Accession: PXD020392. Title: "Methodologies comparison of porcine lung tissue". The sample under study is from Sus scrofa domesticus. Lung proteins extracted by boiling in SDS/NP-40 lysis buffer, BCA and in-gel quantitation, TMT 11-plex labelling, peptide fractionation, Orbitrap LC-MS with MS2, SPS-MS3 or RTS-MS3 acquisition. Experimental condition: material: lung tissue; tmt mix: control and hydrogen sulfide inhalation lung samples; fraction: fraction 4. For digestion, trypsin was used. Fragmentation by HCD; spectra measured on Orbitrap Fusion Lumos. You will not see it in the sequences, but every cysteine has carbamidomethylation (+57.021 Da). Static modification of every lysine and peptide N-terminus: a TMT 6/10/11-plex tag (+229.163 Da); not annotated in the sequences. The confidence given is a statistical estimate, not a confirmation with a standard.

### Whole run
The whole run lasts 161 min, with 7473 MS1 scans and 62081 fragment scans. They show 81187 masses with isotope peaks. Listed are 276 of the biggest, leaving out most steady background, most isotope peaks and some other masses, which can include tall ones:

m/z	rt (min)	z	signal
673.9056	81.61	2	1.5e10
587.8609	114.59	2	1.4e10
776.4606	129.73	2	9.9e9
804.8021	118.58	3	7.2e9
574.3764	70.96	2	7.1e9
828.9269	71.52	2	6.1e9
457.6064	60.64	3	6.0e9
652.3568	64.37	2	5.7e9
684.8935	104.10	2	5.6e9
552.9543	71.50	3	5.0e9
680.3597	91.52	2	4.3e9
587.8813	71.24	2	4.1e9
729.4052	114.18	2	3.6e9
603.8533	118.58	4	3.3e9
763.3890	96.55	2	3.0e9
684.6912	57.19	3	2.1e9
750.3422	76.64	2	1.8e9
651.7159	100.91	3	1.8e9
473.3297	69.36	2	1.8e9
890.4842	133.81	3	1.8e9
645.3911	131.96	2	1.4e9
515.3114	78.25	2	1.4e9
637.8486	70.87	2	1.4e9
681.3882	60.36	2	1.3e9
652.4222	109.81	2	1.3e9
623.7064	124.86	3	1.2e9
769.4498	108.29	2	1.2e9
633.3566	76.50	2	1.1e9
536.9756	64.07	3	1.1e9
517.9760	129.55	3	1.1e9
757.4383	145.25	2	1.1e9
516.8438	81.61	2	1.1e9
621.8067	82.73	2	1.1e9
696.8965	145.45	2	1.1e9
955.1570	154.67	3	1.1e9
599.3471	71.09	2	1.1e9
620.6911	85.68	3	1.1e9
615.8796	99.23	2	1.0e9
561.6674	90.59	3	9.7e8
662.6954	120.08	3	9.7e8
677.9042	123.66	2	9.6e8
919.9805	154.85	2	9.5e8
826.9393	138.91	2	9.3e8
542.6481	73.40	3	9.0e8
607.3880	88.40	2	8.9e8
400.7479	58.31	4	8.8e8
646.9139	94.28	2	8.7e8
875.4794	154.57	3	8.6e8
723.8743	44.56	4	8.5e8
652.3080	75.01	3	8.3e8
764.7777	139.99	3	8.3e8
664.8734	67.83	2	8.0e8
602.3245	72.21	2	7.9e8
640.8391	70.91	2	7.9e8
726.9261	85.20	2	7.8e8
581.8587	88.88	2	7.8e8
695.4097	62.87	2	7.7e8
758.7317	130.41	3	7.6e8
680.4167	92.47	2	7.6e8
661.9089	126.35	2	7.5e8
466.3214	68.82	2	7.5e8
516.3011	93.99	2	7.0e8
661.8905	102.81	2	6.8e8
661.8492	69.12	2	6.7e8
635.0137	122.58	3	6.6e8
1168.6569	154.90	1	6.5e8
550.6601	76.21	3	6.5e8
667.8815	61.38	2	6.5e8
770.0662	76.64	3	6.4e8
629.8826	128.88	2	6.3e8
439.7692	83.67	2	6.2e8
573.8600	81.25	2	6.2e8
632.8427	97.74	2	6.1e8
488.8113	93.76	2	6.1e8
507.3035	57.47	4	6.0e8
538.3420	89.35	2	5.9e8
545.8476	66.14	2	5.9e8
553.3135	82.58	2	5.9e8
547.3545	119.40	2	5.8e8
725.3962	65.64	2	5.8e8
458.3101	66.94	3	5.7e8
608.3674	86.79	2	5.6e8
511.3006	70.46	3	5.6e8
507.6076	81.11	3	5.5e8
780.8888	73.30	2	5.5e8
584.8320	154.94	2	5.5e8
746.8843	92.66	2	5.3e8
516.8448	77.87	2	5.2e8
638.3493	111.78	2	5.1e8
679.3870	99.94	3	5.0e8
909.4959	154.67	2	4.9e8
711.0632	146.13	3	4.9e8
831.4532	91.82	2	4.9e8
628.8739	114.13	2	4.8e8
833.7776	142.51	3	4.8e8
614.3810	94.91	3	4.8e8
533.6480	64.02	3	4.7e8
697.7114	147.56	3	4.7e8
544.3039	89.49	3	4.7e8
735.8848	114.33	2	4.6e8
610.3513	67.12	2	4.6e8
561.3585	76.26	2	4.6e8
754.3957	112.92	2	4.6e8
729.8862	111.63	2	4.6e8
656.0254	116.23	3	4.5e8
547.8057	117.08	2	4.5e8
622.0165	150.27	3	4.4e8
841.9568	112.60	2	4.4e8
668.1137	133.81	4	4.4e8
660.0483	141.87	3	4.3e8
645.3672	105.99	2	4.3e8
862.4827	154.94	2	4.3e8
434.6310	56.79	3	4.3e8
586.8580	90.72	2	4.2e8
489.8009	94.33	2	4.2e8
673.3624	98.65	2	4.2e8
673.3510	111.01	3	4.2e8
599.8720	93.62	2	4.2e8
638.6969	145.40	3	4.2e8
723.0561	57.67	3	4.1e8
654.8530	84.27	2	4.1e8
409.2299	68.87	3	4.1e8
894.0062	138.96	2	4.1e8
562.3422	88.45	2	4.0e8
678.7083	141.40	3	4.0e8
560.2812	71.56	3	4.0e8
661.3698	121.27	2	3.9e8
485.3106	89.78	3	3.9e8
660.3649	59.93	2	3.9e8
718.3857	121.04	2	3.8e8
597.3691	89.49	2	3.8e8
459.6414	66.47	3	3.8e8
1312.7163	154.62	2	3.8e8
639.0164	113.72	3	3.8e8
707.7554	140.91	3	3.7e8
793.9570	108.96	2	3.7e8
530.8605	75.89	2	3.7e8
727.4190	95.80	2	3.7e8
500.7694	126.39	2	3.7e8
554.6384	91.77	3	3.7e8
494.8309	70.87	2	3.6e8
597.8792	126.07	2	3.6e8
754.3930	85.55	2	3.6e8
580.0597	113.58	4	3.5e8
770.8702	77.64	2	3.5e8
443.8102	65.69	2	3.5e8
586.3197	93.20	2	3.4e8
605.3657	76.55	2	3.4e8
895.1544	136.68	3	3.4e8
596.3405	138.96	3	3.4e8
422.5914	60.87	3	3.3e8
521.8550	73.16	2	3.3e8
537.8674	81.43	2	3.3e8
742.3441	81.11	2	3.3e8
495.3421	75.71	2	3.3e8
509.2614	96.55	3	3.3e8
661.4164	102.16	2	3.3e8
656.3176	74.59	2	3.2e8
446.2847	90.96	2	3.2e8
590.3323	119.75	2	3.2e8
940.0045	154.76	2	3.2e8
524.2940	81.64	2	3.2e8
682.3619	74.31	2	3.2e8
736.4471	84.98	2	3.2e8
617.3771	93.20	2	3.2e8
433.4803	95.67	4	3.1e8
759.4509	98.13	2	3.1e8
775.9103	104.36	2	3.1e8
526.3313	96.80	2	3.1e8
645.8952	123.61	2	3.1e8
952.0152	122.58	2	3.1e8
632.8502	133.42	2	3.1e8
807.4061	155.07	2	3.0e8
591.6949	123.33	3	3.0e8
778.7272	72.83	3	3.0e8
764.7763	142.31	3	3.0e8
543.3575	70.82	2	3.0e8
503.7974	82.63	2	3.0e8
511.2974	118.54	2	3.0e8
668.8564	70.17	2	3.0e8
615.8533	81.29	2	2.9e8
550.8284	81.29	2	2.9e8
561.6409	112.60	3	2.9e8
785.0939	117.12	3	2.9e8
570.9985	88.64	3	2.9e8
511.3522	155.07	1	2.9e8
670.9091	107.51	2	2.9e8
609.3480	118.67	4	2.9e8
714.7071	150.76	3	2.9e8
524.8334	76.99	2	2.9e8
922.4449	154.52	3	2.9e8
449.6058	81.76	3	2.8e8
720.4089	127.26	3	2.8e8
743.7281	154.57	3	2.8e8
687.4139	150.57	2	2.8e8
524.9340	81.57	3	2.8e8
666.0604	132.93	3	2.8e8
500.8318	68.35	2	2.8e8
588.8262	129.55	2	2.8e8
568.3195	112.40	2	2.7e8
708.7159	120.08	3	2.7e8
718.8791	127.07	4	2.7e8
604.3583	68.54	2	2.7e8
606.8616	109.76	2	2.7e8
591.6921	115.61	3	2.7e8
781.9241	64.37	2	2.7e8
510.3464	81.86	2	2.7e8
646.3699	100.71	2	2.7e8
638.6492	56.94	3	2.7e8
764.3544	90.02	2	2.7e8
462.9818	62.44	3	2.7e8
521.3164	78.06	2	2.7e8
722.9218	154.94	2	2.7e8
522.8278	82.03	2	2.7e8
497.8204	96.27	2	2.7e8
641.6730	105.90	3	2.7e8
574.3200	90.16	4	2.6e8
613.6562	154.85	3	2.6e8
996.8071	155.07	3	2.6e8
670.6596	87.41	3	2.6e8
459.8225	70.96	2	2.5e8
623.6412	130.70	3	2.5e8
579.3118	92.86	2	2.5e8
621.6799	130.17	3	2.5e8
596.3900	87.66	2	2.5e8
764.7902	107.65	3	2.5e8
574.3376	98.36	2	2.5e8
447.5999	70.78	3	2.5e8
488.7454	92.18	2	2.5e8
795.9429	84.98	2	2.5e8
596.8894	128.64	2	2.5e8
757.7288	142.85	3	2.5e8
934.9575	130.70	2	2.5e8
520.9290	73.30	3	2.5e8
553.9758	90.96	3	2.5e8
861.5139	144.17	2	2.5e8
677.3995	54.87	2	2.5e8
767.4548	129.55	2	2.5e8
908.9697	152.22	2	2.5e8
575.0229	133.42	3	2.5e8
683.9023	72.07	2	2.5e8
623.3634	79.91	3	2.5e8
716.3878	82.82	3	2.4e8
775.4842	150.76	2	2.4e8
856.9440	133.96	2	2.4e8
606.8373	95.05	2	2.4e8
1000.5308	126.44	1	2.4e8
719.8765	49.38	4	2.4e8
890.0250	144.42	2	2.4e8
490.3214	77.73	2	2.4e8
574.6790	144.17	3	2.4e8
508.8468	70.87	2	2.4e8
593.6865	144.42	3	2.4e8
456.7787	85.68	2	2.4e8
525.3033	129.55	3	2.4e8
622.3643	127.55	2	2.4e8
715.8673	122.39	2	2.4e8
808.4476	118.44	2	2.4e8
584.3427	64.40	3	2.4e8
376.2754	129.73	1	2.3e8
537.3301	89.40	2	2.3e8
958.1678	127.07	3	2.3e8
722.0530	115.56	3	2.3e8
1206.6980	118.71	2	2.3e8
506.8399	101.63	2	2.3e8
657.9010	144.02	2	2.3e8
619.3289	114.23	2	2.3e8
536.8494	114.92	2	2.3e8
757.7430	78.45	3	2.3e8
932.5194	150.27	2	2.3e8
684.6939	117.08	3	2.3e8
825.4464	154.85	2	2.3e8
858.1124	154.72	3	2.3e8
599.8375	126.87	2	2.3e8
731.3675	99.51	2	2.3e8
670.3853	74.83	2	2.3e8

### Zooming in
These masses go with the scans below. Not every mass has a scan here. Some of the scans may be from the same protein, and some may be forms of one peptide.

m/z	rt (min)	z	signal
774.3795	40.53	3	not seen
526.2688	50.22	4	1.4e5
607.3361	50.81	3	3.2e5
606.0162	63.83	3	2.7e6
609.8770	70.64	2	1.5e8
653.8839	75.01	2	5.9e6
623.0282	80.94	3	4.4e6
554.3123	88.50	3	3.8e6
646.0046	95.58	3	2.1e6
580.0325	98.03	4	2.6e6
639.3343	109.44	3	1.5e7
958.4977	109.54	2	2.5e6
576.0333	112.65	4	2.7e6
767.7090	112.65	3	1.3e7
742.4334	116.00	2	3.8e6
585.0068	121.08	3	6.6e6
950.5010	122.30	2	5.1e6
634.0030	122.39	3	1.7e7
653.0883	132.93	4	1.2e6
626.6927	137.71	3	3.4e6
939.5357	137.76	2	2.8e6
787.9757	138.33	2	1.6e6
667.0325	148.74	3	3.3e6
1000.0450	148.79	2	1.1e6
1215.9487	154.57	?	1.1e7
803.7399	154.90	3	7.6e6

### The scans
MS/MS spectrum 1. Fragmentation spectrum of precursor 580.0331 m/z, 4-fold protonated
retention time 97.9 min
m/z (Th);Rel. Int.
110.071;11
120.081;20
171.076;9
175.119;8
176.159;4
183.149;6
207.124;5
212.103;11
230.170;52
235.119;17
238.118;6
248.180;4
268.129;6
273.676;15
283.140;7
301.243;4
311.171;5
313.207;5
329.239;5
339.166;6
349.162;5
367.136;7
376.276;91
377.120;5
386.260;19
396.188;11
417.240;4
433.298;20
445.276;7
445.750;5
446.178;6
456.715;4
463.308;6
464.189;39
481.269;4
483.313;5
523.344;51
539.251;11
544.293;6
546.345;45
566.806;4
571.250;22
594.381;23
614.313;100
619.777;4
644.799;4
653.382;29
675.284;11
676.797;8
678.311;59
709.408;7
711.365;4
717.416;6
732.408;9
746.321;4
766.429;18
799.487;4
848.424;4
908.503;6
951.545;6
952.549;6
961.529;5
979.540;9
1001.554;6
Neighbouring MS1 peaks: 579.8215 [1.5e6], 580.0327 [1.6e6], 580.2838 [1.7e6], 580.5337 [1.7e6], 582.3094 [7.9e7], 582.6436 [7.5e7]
Fragment assignments:
* 376.276 = y1
* 523.344 = y2
* 594.381 = y3
* 709.408 = y4
* 766.429 = y5
* 678.311 = b3
* 456.715 = b5 2+
* 571.250 = b7 2+
* 619.777 = b8 2+
* 676.797 = b9 2+
* 614.313 = b3-CH4SO
* 711.365 = b4-CH4SO
* 848.424 = b5-CH4SO
* 283.140 = internal-PNA
* 349.162 = internal-PHN
* 367.136 = internal-HND
* 464.189 = internal-DPHN
* 675.284 = internal-PHNDPN
* 110.071 = Imm-H
* 120.081 = Imm-F
* 230.170 = intact tag
Match: M(+15.99)WDPHNDPNAQGDAFK (99%)

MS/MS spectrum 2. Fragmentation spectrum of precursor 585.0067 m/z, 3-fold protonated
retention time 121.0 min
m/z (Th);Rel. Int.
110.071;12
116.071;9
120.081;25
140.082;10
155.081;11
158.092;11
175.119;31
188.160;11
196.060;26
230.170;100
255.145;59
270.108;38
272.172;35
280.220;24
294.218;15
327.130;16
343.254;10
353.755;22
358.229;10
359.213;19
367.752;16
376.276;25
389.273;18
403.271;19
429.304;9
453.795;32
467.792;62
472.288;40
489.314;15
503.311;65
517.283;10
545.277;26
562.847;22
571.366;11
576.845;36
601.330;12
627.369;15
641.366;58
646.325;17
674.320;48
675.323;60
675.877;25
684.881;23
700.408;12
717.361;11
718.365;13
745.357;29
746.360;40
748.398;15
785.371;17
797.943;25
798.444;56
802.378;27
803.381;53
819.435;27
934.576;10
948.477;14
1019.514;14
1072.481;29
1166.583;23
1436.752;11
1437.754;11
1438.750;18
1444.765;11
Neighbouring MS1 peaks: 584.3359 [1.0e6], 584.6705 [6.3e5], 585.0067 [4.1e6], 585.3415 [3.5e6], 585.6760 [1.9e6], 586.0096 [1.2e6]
Fragment assignments:
* 175.119 = y1
* 272.172 = y2
* 472.288 = y4
* 601.330 = y5
* 748.398 = y6
* 819.435 = y7
* 948.477 = y8
* 1019.514 = y9
* 1166.583 = y10
* 294.218 = b1 2+
* 367.752 = b2 2+
* 403.271 = b3 2+
* 934.576 = b4
* 467.792 = b4 2+
* 503.311 = b5 2+
* 576.845 = b6 2+
* 641.366 = b7 2+
* 684.881 = b8 2+
* 158.092 = y1-NH3
* 255.145 = y2-NH3
* 675.877 = b8-H2O 2+
* 120.081 = Imm-F
* 230.170 = intact tag
Match: KFAEAFESIPR (99%)

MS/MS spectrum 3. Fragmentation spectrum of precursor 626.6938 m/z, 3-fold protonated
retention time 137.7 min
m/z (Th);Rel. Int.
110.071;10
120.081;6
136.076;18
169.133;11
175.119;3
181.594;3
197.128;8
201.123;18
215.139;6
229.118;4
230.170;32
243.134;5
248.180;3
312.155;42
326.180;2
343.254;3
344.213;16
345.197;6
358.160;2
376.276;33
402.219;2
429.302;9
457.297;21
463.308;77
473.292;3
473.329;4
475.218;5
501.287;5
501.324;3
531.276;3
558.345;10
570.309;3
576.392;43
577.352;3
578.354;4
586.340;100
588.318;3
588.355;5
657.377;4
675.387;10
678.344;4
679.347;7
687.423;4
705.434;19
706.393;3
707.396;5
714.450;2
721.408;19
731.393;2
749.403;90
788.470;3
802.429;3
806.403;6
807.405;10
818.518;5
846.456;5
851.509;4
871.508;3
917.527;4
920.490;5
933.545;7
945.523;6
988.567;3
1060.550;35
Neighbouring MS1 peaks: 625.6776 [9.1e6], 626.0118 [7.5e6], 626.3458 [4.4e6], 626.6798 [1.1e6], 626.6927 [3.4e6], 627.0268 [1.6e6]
Fragment assignments:
* 376.276 = y1
* 463.308 = y2
* 576.392 = y3
* 705.434 = y4
* 818.518 = y5
* 933.545 = y6
* 344.213 = b1
* 457.297 = b2
* 586.340 = b3
* 749.403 = b4
* 846.456 = b5
* 945.523 = b6
* 1060.550 = b7
* 687.423 = y4-H2O
* 731.393 = b4-H2O
* 429.302 = a2
* 558.345 = a3
* 721.408 = a4
* 917.527 = a6
* 169.133 = internal-PV-CO
* 197.128 = internal-PV
* 201.123 = internal-IS
* 215.139 = internal-IE-CO
* 229.118 = internal-DL
* 243.134 = internal-IE
* 312.155 = internal-PVD
* 358.160 = internal-DLE
* 475.218 = internal-YPVD
* 136.076 = Imm-Y
* 230.170 = intact tag
Match: NIEYPVDLEISK (99%)
Another precursor seems to contribute: DGVSEGQFQQVLHHELLAIR (4+, m/z 627.09): y1 175.119, b2 402.219, b3 501.287, b4 588.318, y6 714.450, y7 851.509, y8 988.567

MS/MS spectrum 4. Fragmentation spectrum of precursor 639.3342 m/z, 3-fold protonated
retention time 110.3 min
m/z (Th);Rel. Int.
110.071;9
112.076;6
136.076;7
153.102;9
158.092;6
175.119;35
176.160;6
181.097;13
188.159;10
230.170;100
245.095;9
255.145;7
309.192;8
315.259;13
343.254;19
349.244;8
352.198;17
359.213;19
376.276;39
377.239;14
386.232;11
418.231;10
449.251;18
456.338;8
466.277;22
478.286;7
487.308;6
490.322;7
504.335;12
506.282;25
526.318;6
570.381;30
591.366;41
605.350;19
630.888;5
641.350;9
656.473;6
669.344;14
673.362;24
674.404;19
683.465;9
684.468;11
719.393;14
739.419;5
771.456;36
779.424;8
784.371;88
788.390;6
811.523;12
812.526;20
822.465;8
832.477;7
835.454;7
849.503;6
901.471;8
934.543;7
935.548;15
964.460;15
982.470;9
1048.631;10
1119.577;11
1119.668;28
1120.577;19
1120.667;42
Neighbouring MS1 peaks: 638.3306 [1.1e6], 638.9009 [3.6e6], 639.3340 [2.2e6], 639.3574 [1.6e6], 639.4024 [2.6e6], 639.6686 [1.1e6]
Fragment assignments:
* 376.276 = y1
* 504.335 = y2
* 591.366 = y3
* 835.454 = y5
* 418.231 = y5 2+
* 359.213 = b1
* 506.282 = b2
* 669.344 = b3
* 784.371 = b4
* 982.470 = b6
* 487.308 = y2-NH3
* 674.404 = y4-CH4SO
* 771.456 = y5-CH4SO
* 386.232 = y5-CH4SO 2+
* 964.460 = b6-H2O
* 478.286 = a2
* 641.350 = a3
* 136.076 = Imm-Y
* 230.170 = intact tag
Match: EFYDPTVPM(+15.99)SQK (99%)
Another precursor seems to contribute: LLNIQPPPR (2+, m/z 638.90): y1 175.119, b2 456.338, y4 466.277, b3 570.381, b4 683.465, b5 811.523, y8 934.543

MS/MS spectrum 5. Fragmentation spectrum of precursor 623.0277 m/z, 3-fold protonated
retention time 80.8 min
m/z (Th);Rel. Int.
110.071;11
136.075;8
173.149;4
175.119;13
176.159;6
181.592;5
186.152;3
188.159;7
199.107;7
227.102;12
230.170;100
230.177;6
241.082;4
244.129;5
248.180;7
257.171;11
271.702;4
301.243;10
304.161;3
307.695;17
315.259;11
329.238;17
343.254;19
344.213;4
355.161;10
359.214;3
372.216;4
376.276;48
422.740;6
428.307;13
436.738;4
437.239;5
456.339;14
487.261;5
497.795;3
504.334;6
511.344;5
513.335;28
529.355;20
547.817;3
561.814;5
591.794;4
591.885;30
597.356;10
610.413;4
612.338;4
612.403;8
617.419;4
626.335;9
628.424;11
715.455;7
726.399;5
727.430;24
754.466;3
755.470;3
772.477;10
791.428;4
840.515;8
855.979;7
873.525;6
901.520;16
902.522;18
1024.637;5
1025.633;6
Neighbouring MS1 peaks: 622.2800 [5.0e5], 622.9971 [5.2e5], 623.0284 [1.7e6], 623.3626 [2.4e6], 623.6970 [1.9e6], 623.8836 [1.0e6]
Fragment assignments:
* 376.276 = y1
* 513.335 = y2
* 257.171 = y2 2+
* 612.403 = y3
* 329.238 = b1
* 428.307 = b2
* 529.355 = b3
* 628.424 = b4
* 715.455 = b5
* 772.477 = b6
* 901.520 = b7
* 511.344 = b3-H2O
* 610.413 = b4-H2O
* 754.466 = b6-H2O
* 301.243 = a1
* 873.525 = a7
* 244.129 = internal-VSG
* 355.161 = internal-PEQ
* 110.071 = Imm-H
* 230.170 = intact tag
Match: VVTVSGEPEQVHK (99%)

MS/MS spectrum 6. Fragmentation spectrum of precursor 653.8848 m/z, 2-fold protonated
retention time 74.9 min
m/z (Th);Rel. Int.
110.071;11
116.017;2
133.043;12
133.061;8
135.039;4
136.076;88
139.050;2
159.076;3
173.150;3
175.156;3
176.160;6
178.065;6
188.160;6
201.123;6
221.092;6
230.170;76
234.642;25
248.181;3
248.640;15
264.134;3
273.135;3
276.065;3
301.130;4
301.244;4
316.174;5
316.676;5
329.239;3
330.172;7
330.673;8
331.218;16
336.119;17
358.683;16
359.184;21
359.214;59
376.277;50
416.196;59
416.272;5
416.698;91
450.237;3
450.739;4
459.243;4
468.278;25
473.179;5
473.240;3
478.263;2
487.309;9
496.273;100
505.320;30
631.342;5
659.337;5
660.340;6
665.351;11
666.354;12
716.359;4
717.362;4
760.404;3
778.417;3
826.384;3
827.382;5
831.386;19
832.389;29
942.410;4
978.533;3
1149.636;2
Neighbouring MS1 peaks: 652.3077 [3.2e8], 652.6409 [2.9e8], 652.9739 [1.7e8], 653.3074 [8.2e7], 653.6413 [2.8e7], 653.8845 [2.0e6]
Fragment assignments:
* 376.277 = y1
* 505.320 = y2
* 778.417 = y5
* 978.533 = y7
* 329.239 = b1
* 416.272 = b2
* 487.309 = y2-H2O
* 760.404 = y5-H2O
* 301.244 = a1
* 230.170 = intact tag
Match: VSISGEEK (90%)
Another precursor seems to contribute: EHYGDLADCCEK (3+, m/z 652.31): b2 496.273, b3 659.337, y3 665.351, b4 716.359, b5 831.386

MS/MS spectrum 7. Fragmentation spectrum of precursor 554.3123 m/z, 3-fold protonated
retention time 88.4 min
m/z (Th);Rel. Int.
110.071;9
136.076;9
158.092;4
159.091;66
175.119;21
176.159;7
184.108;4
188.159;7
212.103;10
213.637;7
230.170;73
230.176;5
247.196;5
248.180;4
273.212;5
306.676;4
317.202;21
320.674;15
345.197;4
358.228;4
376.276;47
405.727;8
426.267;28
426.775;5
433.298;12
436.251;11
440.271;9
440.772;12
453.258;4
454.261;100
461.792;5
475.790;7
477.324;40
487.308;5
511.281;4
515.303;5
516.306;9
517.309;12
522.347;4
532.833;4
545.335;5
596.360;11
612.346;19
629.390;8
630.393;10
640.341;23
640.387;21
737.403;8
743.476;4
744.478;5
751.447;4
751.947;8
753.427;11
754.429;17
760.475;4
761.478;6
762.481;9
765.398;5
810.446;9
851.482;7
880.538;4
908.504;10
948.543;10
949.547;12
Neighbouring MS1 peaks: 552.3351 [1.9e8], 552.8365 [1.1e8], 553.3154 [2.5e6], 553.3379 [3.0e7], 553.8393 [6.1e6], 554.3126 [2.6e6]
Fragment assignments:
* 376.276 = y1
* 477.324 = y2
* 640.387 = y3
* 754.429 = y4
* 851.482 = y5
* 908.504 = y6
* 317.202 = b1
* 454.261 = b2
* 640.341 = b3
* 320.674 = b3 2+
* 753.427 = b4
* 810.446 = b5
* 405.727 = b5 2+
* 737.403 = y4-NH3
* 436.251 = b2-H2O
* 426.267 = a2
* 612.346 = a3
* 184.108 = internal-PN-CO
* 212.103 = internal-PN
* 110.071 = Imm-H
* 136.076 = Imm-Y
* 159.091 = Imm-W
* 230.170 = intact tag
Match: SHWLGPNYTK (99%)

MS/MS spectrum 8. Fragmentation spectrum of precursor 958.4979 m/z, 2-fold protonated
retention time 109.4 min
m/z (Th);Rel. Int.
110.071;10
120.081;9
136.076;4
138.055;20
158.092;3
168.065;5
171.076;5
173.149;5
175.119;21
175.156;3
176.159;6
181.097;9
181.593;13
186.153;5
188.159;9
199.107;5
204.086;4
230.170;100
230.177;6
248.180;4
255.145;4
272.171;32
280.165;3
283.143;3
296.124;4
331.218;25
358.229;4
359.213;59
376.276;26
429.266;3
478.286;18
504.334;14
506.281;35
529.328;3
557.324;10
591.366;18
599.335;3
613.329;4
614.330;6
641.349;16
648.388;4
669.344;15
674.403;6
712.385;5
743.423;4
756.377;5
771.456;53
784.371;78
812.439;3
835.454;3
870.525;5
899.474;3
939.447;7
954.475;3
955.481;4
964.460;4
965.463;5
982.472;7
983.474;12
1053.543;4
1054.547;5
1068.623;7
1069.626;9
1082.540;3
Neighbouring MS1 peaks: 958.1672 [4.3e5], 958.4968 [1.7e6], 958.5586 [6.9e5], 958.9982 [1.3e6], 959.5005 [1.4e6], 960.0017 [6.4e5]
The same neutral mass as scan 4, in a different charge state. The peaks in common include scan 4's b2, b3, b4, b6, y1, y2, y3 and y5.
Fragment assignments:
* 376.276 = y1
* 504.334 = y2
* 591.366 = y3
* 835.454 = y5
* 359.213 = b1
* 506.281 = b2
* 669.344 = b3
* 784.371 = b4
* 982.472 = b6
* 674.403 = y4-CH4SO
* 771.456 = y5-CH4SO
* 870.525 = y6-CH4SO
* 1068.623 = y8-CH4SO
* 964.460 = b6-H2O
* 331.218 = a1
* 478.286 = a2
* 641.349 = a3
* 756.377 = a4
* 954.475 = a6
* 181.097 = internal-PT-H2O
* 199.107 = internal-PT
* 120.081 = Imm-F
* 136.076 = Imm-Y
* 230.170 = intact tag
* 965.463 = b6-H2O 13C
* 1069.626 = y8-CH4SO 13C
Match: EFYDPTVPM(+15.99)SQK (99%)

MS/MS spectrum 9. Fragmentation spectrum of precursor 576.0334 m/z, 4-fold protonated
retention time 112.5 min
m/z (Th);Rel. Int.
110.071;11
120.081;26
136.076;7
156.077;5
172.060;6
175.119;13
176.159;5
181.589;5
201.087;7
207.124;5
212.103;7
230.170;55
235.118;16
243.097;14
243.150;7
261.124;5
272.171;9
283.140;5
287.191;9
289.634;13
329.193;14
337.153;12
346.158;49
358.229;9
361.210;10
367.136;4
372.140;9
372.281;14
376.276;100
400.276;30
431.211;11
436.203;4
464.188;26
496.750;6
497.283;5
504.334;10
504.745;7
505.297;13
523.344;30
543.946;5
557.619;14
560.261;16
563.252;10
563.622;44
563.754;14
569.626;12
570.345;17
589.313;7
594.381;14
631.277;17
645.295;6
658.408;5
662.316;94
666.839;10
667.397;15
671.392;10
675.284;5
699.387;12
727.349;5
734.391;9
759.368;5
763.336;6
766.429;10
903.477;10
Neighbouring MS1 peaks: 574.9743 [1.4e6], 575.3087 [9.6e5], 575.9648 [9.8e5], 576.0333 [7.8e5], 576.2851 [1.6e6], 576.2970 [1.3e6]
Compared with scan 1, the neutral mass is about 16.00 Da lighter. The peaks in common include that scan's y1, y2, y3 and y5. Shifted by that mass, divided by the ion's charge: scan 1's b3 to 662.316, b7 2+ to 563.252.
Fragment assignments:
* 376.276 = y1
* 523.344 = y2
* 594.381 = y3
* 766.429 = y5
* 361.210 = b1
* 662.316 = b3
* 759.368 = b4
* 563.252 = b7 2+
* 283.140 = internal-PNA
* 367.136 = internal-HND
* 464.188 = internal-DPHN
* 675.284 = internal-PHNDPN
* 110.071 = Imm-H
* 120.081 = Imm-F
* 230.170 = intact tag
* 563.754 = b7 2+ 13C
Match: MWDPHNDPNAQGDAFK (99%)

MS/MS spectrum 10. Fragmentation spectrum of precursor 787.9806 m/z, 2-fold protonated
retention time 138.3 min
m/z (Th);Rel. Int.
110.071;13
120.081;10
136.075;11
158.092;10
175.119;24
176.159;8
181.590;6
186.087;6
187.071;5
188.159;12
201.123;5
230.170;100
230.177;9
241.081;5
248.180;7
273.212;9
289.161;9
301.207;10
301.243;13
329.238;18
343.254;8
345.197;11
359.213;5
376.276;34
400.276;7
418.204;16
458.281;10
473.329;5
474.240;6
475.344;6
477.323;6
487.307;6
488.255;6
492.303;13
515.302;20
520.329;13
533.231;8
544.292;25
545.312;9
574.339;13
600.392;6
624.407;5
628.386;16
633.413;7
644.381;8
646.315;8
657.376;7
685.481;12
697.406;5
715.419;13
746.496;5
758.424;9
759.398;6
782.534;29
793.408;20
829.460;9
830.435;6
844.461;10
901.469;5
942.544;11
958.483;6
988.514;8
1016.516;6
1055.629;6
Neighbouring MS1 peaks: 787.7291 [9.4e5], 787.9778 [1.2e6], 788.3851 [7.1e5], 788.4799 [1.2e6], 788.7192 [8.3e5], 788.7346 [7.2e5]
Fragment assignments:
* 376.276 = y1
* 520.329 = y3
* 633.413 = y4
* 746.496 = y5
* 301.207 = b1
* 544.292 = b3
* 657.376 = b4
* 758.424 = b5
* 829.460 = b6
* 942.544 = b7
* 1055.629 = b8
* 273.212 = a1
* 230.170 = intact tag
Match: AQDLTALLGSK (99%)

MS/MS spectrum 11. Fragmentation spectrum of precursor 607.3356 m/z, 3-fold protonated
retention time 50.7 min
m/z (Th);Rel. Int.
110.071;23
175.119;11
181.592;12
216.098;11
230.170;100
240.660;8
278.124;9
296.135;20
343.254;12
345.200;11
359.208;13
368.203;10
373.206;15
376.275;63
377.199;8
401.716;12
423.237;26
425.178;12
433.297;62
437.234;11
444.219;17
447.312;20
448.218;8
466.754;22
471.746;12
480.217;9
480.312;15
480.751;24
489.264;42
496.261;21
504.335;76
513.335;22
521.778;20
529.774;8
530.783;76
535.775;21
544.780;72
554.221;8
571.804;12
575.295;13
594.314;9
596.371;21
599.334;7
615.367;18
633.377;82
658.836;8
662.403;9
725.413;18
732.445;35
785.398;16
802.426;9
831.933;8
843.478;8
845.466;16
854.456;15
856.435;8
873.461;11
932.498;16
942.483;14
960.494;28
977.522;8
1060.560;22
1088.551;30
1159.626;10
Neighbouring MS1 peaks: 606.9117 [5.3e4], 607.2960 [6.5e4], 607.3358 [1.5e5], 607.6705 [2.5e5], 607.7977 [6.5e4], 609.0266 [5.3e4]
Fragment assignments:
* 376.275 = y1
* 732.445 = y4
* 575.295 = y8 2+
* 873.461 = b7
* 960.494 = b8
* 1088.551 = b9
* 843.478 = y5-NH3
* 942.483 = b8-H2O
* 932.498 = a8
* 230.170 = intact tag
Match: SSAVPSDSQAREK (30%)

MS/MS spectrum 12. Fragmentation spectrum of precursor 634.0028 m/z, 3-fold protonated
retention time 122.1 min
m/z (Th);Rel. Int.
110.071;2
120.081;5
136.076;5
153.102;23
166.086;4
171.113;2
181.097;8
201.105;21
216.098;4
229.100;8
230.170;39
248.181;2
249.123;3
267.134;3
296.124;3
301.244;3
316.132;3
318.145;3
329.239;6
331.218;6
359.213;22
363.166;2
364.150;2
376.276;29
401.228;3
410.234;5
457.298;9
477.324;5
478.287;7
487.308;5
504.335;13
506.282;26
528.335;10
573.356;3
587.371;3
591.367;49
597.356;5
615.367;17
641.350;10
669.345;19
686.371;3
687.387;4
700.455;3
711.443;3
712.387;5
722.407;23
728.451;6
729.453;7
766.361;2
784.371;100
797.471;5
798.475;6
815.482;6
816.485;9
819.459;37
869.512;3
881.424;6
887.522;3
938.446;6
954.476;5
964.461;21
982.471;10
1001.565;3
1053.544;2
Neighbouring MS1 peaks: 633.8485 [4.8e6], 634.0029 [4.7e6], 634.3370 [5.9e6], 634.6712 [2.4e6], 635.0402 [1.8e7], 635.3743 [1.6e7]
Against scan 4, this peptide measures about 15.99 Da lighter. Recurring here: scan 4's b1, b2, b3, b4, b6, y1, y2 and y3. Moved by the same mass, divided by the ion's charge: scan 4's y5 to 819.459, y5 2+ to 410.234.
Fragment assignments:
* 376.276 = y1
* 504.335 = y2
* 591.367 = y3
* 722.407 = y4
* 819.459 = y5
* 410.234 = y5 2+
* 359.213 = b1
* 506.282 = b2
* 669.345 = b3
* 784.371 = b4
* 881.424 = b5
* 982.471 = b6
* 487.308 = y2-NH3
* 573.356 = y3-H2O
* 401.228 = y5-H2O 2+
* 1001.565 = y7-H2O
* 766.361 = b4-H2O
* 964.461 = b6-H2O
* 331.218 = a1
* 478.287 = a2
* 641.350 = a3
* 954.476 = a6
* 201.105 = internal-PM-CO
* 216.098 = internal-SQ
* 229.100 = internal-PM
* 316.132 = internal-PMS
* 120.081 = Imm-F
* 136.076 = Imm-Y
* 230.170 = intact tag
Match: EFYDPTVPMSQK (99%)

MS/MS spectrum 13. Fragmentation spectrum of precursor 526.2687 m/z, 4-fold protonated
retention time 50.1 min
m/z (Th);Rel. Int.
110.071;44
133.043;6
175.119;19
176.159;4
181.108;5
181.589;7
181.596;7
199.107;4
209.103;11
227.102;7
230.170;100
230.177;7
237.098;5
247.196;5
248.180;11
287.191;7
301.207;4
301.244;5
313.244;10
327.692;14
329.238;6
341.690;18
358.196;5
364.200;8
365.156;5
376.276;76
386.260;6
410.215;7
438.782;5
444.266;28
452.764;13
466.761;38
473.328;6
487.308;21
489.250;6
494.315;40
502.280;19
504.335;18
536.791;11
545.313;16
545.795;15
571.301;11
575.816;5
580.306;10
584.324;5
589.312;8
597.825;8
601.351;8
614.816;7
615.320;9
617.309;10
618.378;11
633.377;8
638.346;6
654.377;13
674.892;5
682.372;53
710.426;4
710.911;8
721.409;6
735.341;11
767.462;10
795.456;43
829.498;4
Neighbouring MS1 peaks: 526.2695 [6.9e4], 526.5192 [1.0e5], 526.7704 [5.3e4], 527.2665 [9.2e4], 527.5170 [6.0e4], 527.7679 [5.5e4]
Fragment assignments:
* 376.276 = y1
* 504.335 = y2
* 618.378 = y3
* 329.238 = b1
* 444.266 = b2
* 545.313 = b3
* 682.372 = b4
* 341.690 = b4 2+
* 795.456 = b5
* 466.761 = b6 2+
* 502.280 = b7 2+
* 545.795 = b8 2+
* 364.200 = b8 3+
* 589.312 = b9 2+
* 487.308 = y2-NH3
* 601.351 = y3-NH3
* 536.791 = b8-H2O 2+
* 580.306 = b9-H2O 2+
* 301.244 = a1
* 654.377 = a4
* 767.462 = a5
* 181.108 = internal-HA-CO
* 209.103 = internal-HA
* 110.071 = Imm-H
* 133.043 = Imm-C(cam)
* 230.170 = intact tag
Match: VDTHIHASSCM(+15.99)NQK (99%)

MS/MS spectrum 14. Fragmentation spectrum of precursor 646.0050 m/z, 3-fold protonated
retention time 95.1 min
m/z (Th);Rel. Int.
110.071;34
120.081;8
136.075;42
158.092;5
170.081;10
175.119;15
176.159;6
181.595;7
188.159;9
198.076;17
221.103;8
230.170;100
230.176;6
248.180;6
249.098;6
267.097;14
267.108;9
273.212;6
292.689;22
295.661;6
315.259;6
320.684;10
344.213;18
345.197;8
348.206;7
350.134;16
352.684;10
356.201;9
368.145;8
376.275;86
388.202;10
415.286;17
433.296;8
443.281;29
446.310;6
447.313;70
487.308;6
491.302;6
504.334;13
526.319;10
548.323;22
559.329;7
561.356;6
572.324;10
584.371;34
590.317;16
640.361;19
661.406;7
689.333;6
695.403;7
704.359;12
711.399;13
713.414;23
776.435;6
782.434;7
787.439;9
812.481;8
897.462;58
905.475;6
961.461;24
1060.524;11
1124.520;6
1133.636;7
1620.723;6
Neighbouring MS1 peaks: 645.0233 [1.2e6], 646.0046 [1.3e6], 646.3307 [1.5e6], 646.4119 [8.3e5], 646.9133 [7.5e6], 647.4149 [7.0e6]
Fragment assignments:
* 376.275 = y1
* 447.313 = y2
* 584.371 = y3
* 292.689 = y3 2+
* 713.414 = y4
* 812.481 = y5
* 344.213 = b1
* 443.281 = b2
* 590.317 = b3
* 704.359 = b4
* 961.461 = b7
* 1124.520 = b8
* 695.403 = y4-H2O
* 348.206 = y4-H2O 2+
* 526.319 = b3-CH4SO
* 640.361 = b4-CH4SO
* 711.399 = b5-CH4SO
* 782.434 = b6-CH4SO
* 897.462 = b7-CH4SO
* 1060.524 = b8-CH4SO
* 415.286 = a2
* 249.098 = internal-EH-H2O
* 267.108 = internal-EH
* 350.134 = internal-ADY
* 110.071 = Imm-H
* 136.075 = Imm-Y
* 230.170 = intact tag
Match: NVM(+15.99)NAADYVEHAK (99%)

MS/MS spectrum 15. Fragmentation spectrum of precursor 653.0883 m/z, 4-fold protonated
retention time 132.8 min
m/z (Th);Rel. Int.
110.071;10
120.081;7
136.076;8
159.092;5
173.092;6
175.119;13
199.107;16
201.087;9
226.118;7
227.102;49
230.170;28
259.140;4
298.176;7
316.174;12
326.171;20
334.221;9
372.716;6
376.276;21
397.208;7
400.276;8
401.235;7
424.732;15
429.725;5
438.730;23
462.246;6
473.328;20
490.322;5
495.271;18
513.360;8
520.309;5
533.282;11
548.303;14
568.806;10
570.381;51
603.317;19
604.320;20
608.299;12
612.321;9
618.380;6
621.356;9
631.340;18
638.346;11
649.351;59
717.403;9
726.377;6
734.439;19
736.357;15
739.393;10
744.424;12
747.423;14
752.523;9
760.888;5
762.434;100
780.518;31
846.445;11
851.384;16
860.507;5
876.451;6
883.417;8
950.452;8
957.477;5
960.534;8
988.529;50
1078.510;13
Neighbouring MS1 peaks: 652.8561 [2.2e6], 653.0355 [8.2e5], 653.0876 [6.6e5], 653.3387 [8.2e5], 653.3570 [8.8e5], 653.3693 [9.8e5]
Fragment assignments:
* 175.119 = y1
* 462.246 = y3
* 533.282 = y4
* 604.320 = y5
* 717.403 = y6
* 846.445 = y7
* 638.346 = b4
* 739.393 = b5
* 876.451 = b6
* 438.730 = b6 2+
* 495.271 = b7 2+
* 568.806 = b8 2+
* 612.321 = b9 2+
* 726.377 = b11 2+
* 259.140 = y2-NH3
* 957.477 = y8-NH3
* 429.725 = b6-H2O 2+
* 603.317 = b9-H2O 2+
* 760.888 = b12-H2O 2+
* 110.071 = Imm-H
* 120.081 = Imm-F
* 159.092 = Imm-W
* 230.170 = intact tag
Match: HGVDTHLFSVESPQELAAWTR (99%)
Another precursor seems to contribute: AVLGPLVGAVDQGTSSTR (3+, m/z 653.04): b2 400.276, b3 513.360, b4 570.381, y6 608.299, y7 736.357, b6 780.518, y8 851.384, y9 950.452, y11 1078.510

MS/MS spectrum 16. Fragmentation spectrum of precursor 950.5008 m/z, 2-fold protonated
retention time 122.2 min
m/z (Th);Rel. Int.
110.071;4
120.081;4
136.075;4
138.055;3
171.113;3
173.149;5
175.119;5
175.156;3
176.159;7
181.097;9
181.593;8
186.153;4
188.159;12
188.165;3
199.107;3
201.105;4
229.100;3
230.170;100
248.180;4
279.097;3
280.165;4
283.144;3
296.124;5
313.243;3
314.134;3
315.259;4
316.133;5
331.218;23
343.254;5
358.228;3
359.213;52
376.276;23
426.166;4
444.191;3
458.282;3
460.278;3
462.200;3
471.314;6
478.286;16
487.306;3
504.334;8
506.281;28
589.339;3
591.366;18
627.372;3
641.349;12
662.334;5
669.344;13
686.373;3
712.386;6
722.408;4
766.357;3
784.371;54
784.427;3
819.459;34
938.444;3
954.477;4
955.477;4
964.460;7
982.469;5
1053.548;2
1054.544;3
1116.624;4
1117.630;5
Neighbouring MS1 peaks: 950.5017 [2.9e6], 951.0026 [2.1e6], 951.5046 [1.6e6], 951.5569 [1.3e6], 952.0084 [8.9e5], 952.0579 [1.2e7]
Same neutral mass as scan 12, in a different charge state and at about the same time. The peaks in common include that scan's b3, b4, b6, y1, y2, y3, y4 and y5.
Fragment assignments:
* 376.276 = y1
* 504.334 = y2
* 591.366 = y3
* 722.408 = y4
* 819.459 = y5
* 1116.624 = y8
* 359.213 = b1
* 506.281 = b2
* 669.344 = b3
* 784.371 = b4
* 982.469 = b6
* 487.306 = y2-NH3
* 766.357 = b4-H2O
* 964.460 = b6-H2O
* 331.218 = a1
* 478.286 = a2
* 641.349 = a3
* 954.477 = a6
* 171.113 = internal-PT-CO
* 181.097 = internal-PT-H2O
* 199.107 = internal-PT
* 201.105 = internal-PM-CO
* 229.100 = internal-PM
* 279.097 = internal-YD
* 296.124 = internal-DPT-H2O
* 314.134 = internal-DPT
* 316.133 = internal-PMS
* 426.166 = internal-FYD
* 444.191 = internal-PMSQ
* 120.081 = Imm-F
* 136.075 = Imm-Y
* 230.170 = intact tag
* 955.477 = a6 13C
* 1117.630 = y8 13C
Match: EFYDPTVPMSQK (99%)

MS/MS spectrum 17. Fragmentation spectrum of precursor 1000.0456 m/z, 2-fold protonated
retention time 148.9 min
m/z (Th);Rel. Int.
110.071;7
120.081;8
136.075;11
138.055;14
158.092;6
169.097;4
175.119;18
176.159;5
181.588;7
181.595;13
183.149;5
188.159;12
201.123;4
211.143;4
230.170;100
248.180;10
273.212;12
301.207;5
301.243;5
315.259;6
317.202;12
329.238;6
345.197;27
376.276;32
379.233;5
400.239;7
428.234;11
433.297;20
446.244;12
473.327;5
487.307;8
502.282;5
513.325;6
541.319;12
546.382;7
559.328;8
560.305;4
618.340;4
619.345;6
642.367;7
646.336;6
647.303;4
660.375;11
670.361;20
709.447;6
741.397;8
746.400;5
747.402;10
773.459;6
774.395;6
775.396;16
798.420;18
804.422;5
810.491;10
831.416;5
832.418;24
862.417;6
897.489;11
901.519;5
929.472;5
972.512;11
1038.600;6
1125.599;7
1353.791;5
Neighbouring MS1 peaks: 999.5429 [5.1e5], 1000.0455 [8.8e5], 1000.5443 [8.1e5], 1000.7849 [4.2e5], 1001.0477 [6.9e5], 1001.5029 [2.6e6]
Fragment assignments:
* 376.276 = y1
* 433.297 = y2
* 546.382 = y3
* 709.447 = y4
* 810.491 = y5
* 1038.600 = y7
* 345.197 = b1
* 862.417 = b6
* 428.234 = b2-CH4SO
* 541.319 = b3-CH4SO
* 670.361 = b4-CH4SO
* 741.397 = b5-CH4SO
* 798.420 = b6-CH4SO
* 897.489 = b7-CH4SO
* 1125.599 = b9-CH4SO
* 317.202 = a1
* 136.075 = Imm-Y
* 230.170 = intact tag
Match: DM(+15.99)LEAGVLDTYLGK (99%)

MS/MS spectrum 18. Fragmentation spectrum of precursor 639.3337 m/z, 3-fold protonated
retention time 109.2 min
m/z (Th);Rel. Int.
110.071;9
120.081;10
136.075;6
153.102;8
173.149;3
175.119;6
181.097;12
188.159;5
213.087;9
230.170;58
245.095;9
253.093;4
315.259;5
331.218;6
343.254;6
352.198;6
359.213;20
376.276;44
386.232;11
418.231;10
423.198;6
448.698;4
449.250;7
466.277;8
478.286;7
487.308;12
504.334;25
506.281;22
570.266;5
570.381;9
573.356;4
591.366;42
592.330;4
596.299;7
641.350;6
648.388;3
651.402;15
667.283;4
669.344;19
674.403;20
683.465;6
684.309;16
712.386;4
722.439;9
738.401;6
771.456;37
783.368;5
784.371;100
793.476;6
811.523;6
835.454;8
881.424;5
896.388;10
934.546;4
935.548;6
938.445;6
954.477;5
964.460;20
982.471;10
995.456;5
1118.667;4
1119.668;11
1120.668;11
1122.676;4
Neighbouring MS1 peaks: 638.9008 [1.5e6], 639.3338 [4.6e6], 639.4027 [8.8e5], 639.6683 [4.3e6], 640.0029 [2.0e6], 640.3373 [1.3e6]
Same precursor as scan 4. The peaks in common include scan 4's b3, b4, b6, y1, y2, y3, y5 and y5 2+.
Fragment assignments:
* 376.276 = y1
* 504.334 = y2
* 591.366 = y3
* 738.401 = y4
* 835.454 = y5
* 418.231 = y5 2+
* 359.213 = b1
* 506.281 = b2
* 669.344 = b3
* 784.371 = b4
* 881.424 = b5
* 982.471 = b6
* 487.308 = y2-NH3
* 573.356 = y3-H2O
* 674.403 = y4-CH4SO
* 771.456 = y5-CH4SO
* 386.232 = y5-CH4SO 2+
* 964.460 = b6-H2O
* 331.218 = a1
* 478.286 = a2
* 641.350 = a3
* 954.477 = a6
* 213.087 = internal-DP
* 245.095 = internal-PM(+15.99)
* 120.081 = Imm-F
* 136.075 = Imm-Y
* 230.170 = intact tag
Match: EFYDPTVPM(+15.99)SQK (99%)
Another precursor seems to contribute: LLNIQPPPR (2+, m/z 638.90): y1 175.119, y4 466.277, b3 570.381, b4 683.465, b5 811.523, y8 934.546

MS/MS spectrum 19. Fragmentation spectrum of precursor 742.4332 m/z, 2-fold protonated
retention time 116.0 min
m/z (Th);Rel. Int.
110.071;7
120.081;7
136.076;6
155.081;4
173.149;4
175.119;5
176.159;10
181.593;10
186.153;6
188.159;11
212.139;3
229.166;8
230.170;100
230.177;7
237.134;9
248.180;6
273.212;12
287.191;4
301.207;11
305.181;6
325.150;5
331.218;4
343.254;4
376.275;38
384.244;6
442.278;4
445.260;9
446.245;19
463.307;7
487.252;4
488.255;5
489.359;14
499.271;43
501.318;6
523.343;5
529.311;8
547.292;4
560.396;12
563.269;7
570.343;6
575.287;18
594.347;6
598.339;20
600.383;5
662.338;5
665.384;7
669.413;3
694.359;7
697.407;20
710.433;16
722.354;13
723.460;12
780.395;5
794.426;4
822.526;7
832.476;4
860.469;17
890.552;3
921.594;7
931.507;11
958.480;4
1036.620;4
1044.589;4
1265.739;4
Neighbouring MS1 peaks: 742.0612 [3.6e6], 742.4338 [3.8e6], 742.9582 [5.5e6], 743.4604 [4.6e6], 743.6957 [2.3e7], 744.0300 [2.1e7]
Fragment assignments:
* 376.275 = y1
* 489.359 = y2
* 560.396 = y3
* 723.460 = y4
* 822.526 = y5
* 921.594 = y6
* 1036.620 = y7
* 301.207 = b1
* 563.269 = b3
* 662.338 = b4
* 384.244 = b2-CH4SO
* 499.271 = b3-CH4SO
* 598.339 = b4-CH4SO
* 697.407 = b5-CH4SO
* 860.469 = b6-CH4SO
* 931.507 = b7-CH4SO
* 1044.589 = b8-CH4SO
* 273.212 = a1
* 710.433 = prec-CH4SO 2+
* 136.076 = Imm-Y
* 230.170 = intact tag
Match: AM(+15.99)DVVYALK (99%)

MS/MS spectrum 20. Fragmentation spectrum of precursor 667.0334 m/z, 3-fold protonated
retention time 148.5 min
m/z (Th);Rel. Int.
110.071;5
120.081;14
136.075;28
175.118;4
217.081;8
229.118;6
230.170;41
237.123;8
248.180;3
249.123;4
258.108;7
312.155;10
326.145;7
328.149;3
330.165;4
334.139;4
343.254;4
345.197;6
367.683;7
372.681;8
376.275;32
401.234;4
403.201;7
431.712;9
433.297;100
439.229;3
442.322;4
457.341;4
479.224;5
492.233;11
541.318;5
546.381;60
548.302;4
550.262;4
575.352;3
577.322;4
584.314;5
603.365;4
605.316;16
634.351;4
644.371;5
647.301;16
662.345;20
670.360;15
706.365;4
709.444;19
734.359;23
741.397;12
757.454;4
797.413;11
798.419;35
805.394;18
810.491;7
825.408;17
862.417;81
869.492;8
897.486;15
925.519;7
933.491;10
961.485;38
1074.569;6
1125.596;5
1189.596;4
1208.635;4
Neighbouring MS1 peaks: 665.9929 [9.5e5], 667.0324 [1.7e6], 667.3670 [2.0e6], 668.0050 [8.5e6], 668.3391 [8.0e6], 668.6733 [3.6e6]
Same neutral mass as scan 17, in a different charge state and at about the same time. Shared peaks include scan 17's b1, b6, y1, y2, y3, y4 and y5.
Fragment assignments:
* 376.275 = y1
* 433.297 = y2
* 546.381 = y3
* 709.444 = y4
* 810.491 = y5
* 925.519 = y6
* 345.197 = b1
* 492.233 = b2
* 605.316 = b3
* 734.359 = b4
* 805.394 = b5
* 862.417 = b6
* 961.485 = b7
* 1074.569 = b8
* 1189.596 = b9
* 541.318 = b3-CH4SO
* 670.360 = b4-CH4SO
* 741.397 = b5-CH4SO
* 798.419 = b6-CH4SO
* 897.486 = b7-CH4SO
* 1125.596 = b9-CH4SO
* 577.322 = a3
* 706.365 = a4
* 933.491 = a7
* 217.081 = internal-DT
* 229.118 = internal-LD
* 258.108 = internal-EAG
* 312.155 = internal-LDT-H2O
* 330.165 = internal-LDT
* 136.075 = Imm-Y
* 230.170 = intact tag
Match: DM(+15.99)LEAGVLDTYLGK (99%)

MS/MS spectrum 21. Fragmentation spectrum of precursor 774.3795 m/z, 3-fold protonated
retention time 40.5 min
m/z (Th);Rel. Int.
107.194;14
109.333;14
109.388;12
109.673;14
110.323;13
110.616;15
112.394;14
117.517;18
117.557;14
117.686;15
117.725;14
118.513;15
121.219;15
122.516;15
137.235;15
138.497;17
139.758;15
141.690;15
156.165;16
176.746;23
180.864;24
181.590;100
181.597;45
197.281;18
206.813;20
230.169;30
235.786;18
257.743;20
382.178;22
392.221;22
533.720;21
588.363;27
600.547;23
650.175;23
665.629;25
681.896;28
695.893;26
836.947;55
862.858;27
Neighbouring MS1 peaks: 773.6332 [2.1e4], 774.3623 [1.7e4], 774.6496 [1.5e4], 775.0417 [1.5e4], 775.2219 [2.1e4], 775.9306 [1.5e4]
Fragment assignments: none made
Match: unidentified

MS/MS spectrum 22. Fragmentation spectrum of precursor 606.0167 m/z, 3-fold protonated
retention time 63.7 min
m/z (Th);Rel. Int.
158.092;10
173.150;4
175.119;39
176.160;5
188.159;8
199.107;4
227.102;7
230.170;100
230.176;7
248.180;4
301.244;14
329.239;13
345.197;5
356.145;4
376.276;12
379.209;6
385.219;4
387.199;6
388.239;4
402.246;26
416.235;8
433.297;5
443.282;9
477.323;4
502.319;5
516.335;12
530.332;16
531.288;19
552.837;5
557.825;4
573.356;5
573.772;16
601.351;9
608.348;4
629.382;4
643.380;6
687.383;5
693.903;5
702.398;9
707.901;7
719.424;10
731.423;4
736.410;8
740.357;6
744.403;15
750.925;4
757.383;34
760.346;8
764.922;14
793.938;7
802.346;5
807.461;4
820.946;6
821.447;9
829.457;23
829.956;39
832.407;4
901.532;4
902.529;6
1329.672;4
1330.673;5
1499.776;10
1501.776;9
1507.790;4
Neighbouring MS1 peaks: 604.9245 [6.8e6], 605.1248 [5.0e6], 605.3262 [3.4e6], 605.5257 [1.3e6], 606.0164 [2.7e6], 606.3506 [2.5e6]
Fragment assignments:
* 175.119 = y1
* 402.246 = y4
* 531.288 = y5
* 757.383 = y7
* 557.825 = y8 2+
* 608.348 = y9 2+
* 687.383 = y11 2+
* 744.403 = y12 2+
* 329.239 = b1
* 443.282 = b2
* 601.351 = b4
* 702.398 = b5
* 530.332 = b6 2+
* 643.380 = b8 2+
* 707.901 = b9 2+
* 736.410 = b10 2+
* 764.922 = b11 2+
* 158.092 = y1-NH3
* 385.219 = y4-NH3
* 740.357 = y7-NH3
* 301.244 = a1
* 502.319 = a3
* 573.356 = a4
* 199.107 = internal-PE-CO
* 227.102 = internal-PE
* 356.145 = internal-PEE
* 230.170 = intact tag
Match: VNSATKPEEGGLR (99%)

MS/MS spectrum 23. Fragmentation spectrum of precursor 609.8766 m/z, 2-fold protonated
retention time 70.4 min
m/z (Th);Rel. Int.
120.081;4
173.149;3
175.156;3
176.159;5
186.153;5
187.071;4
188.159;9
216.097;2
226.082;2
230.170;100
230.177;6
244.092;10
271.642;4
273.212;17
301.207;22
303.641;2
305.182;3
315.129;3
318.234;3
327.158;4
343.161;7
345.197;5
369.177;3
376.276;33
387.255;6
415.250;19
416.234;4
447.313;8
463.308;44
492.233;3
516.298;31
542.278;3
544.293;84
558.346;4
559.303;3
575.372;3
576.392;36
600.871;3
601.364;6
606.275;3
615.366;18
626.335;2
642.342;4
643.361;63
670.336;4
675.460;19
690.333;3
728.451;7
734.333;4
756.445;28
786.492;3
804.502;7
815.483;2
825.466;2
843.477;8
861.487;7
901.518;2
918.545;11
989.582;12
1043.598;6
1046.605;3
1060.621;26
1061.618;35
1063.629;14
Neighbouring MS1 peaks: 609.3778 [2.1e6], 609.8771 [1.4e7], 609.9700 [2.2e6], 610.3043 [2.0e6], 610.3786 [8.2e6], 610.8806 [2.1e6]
Fragment assignments:
* 376.276 = y1
* 463.308 = y2
* 576.392 = y3
* 675.460 = y4
* 804.502 = y5
* 918.545 = y6
* 301.207 = b1
* 415.250 = b2
* 544.293 = b3
* 643.361 = b4
* 756.445 = b5
* 843.477 = b6
* 786.492 = y5-H2O
* 901.518 = y6-NH3
* 626.335 = b4-NH3
* 825.466 = b6-H2O
* 273.212 = a1
* 387.255 = a2
* 516.298 = a3
* 615.366 = a4
* 728.451 = a5
* 815.483 = a6
* 600.871 = prec-H2O 2+
* 601.364 = prec-NH3 2+
* 216.097 = internal-NE-CO
* 226.082 = internal-NE-H2O
* 244.092 = internal-NE
* 343.161 = internal-NEV
* 230.170 = intact tag
Match: ANEVISK (99%)

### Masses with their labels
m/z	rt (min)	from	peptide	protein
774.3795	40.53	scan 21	not assigned	-
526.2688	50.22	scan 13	VDTHIHASSCM(+15.99)NQK	AMPD2
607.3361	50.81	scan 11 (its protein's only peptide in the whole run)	SSAVPSDSQAREK (only a guess)	SSBP4, if the peptide is right (rests on one peptide)
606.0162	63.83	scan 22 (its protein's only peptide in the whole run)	VNSATKPEEGGLR	DCAF1 (rests on one peptide)
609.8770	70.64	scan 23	ANEVISK	T-complex protein 1 subunit theta (A0A480YFM9)
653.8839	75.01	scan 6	VSISGEEK	AMPD2
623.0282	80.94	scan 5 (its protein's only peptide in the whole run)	VVTVSGEPEQVHK	NOVA2 (rests on one peptide)
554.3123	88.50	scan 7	SHWLGPNYTK	AMPD2
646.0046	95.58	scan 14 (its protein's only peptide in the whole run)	NVM(+15.99)NAADYVEHAK	Syntaxin-2 (A0A4X1UP92) (rests on one peptide)
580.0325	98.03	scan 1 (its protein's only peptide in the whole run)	M(+15.99)WDPHNDPNAQGDAFK	SNRNP70 (rests on one peptide)
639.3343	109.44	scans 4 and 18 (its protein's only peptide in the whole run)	EFYDPTVPM(+15.99)SQK	CLDN5 (rests on one peptide)
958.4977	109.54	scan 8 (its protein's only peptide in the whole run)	EFYDPTVPM(+15.99)SQK	CLDN5 (rests on one peptide)
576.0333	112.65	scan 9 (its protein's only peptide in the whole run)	MWDPHNDPNAQGDAFK	SNRNP70 (rests on one peptide)
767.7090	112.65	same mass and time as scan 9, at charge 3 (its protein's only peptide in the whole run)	MWDPHNDPNAQGDAFK	SNRNP70 (rests on one peptide)
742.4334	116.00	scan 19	AM(+15.99)DVVYALK	Histone H4 (P62802)
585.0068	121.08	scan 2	KFAEAFESIPR	T-complex protein 1 subunit theta (A0A480YFM9)
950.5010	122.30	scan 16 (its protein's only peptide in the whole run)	EFYDPTVPMSQK	CLDN5 (rests on one peptide)
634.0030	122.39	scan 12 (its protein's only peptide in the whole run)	EFYDPTVPMSQK	CLDN5 (rests on one peptide)
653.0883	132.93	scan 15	HGVDTHLFSVESPQELAAWTR	SNTA1
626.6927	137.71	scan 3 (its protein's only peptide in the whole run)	NIEYPVDLEISK	USP10 (rests on one peptide)
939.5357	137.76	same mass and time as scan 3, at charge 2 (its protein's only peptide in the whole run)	NIEYPVDLEISK	USP10 (rests on one peptide)
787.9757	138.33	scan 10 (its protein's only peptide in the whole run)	AQDLTALLGSK	CARD9 (rests on one peptide)
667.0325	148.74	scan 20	DM(+15.99)LEAGVLDTYLGK	T-complex protein 1 subunit theta (A0A480YFM9)
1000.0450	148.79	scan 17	DM(+15.99)LEAGVLDTYLGK	T-complex protein 1 subunit theta (A0A480YFM9)
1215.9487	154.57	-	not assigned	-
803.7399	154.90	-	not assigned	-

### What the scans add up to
- Scans 2, 17, 20 and 23: 3 peptides of T-complex protein 1 subunit theta (A0A480YFM9). These scans cover residues 448-458, 468-474 and 499-512 of its 556 residues.
- Scans 6, 7 and 13: 3 peptides of AMP deaminase (AMPD2, A0A8D1FH79). These scans cover residues 146-153, 385-398 and 783-792 of its 849 residues.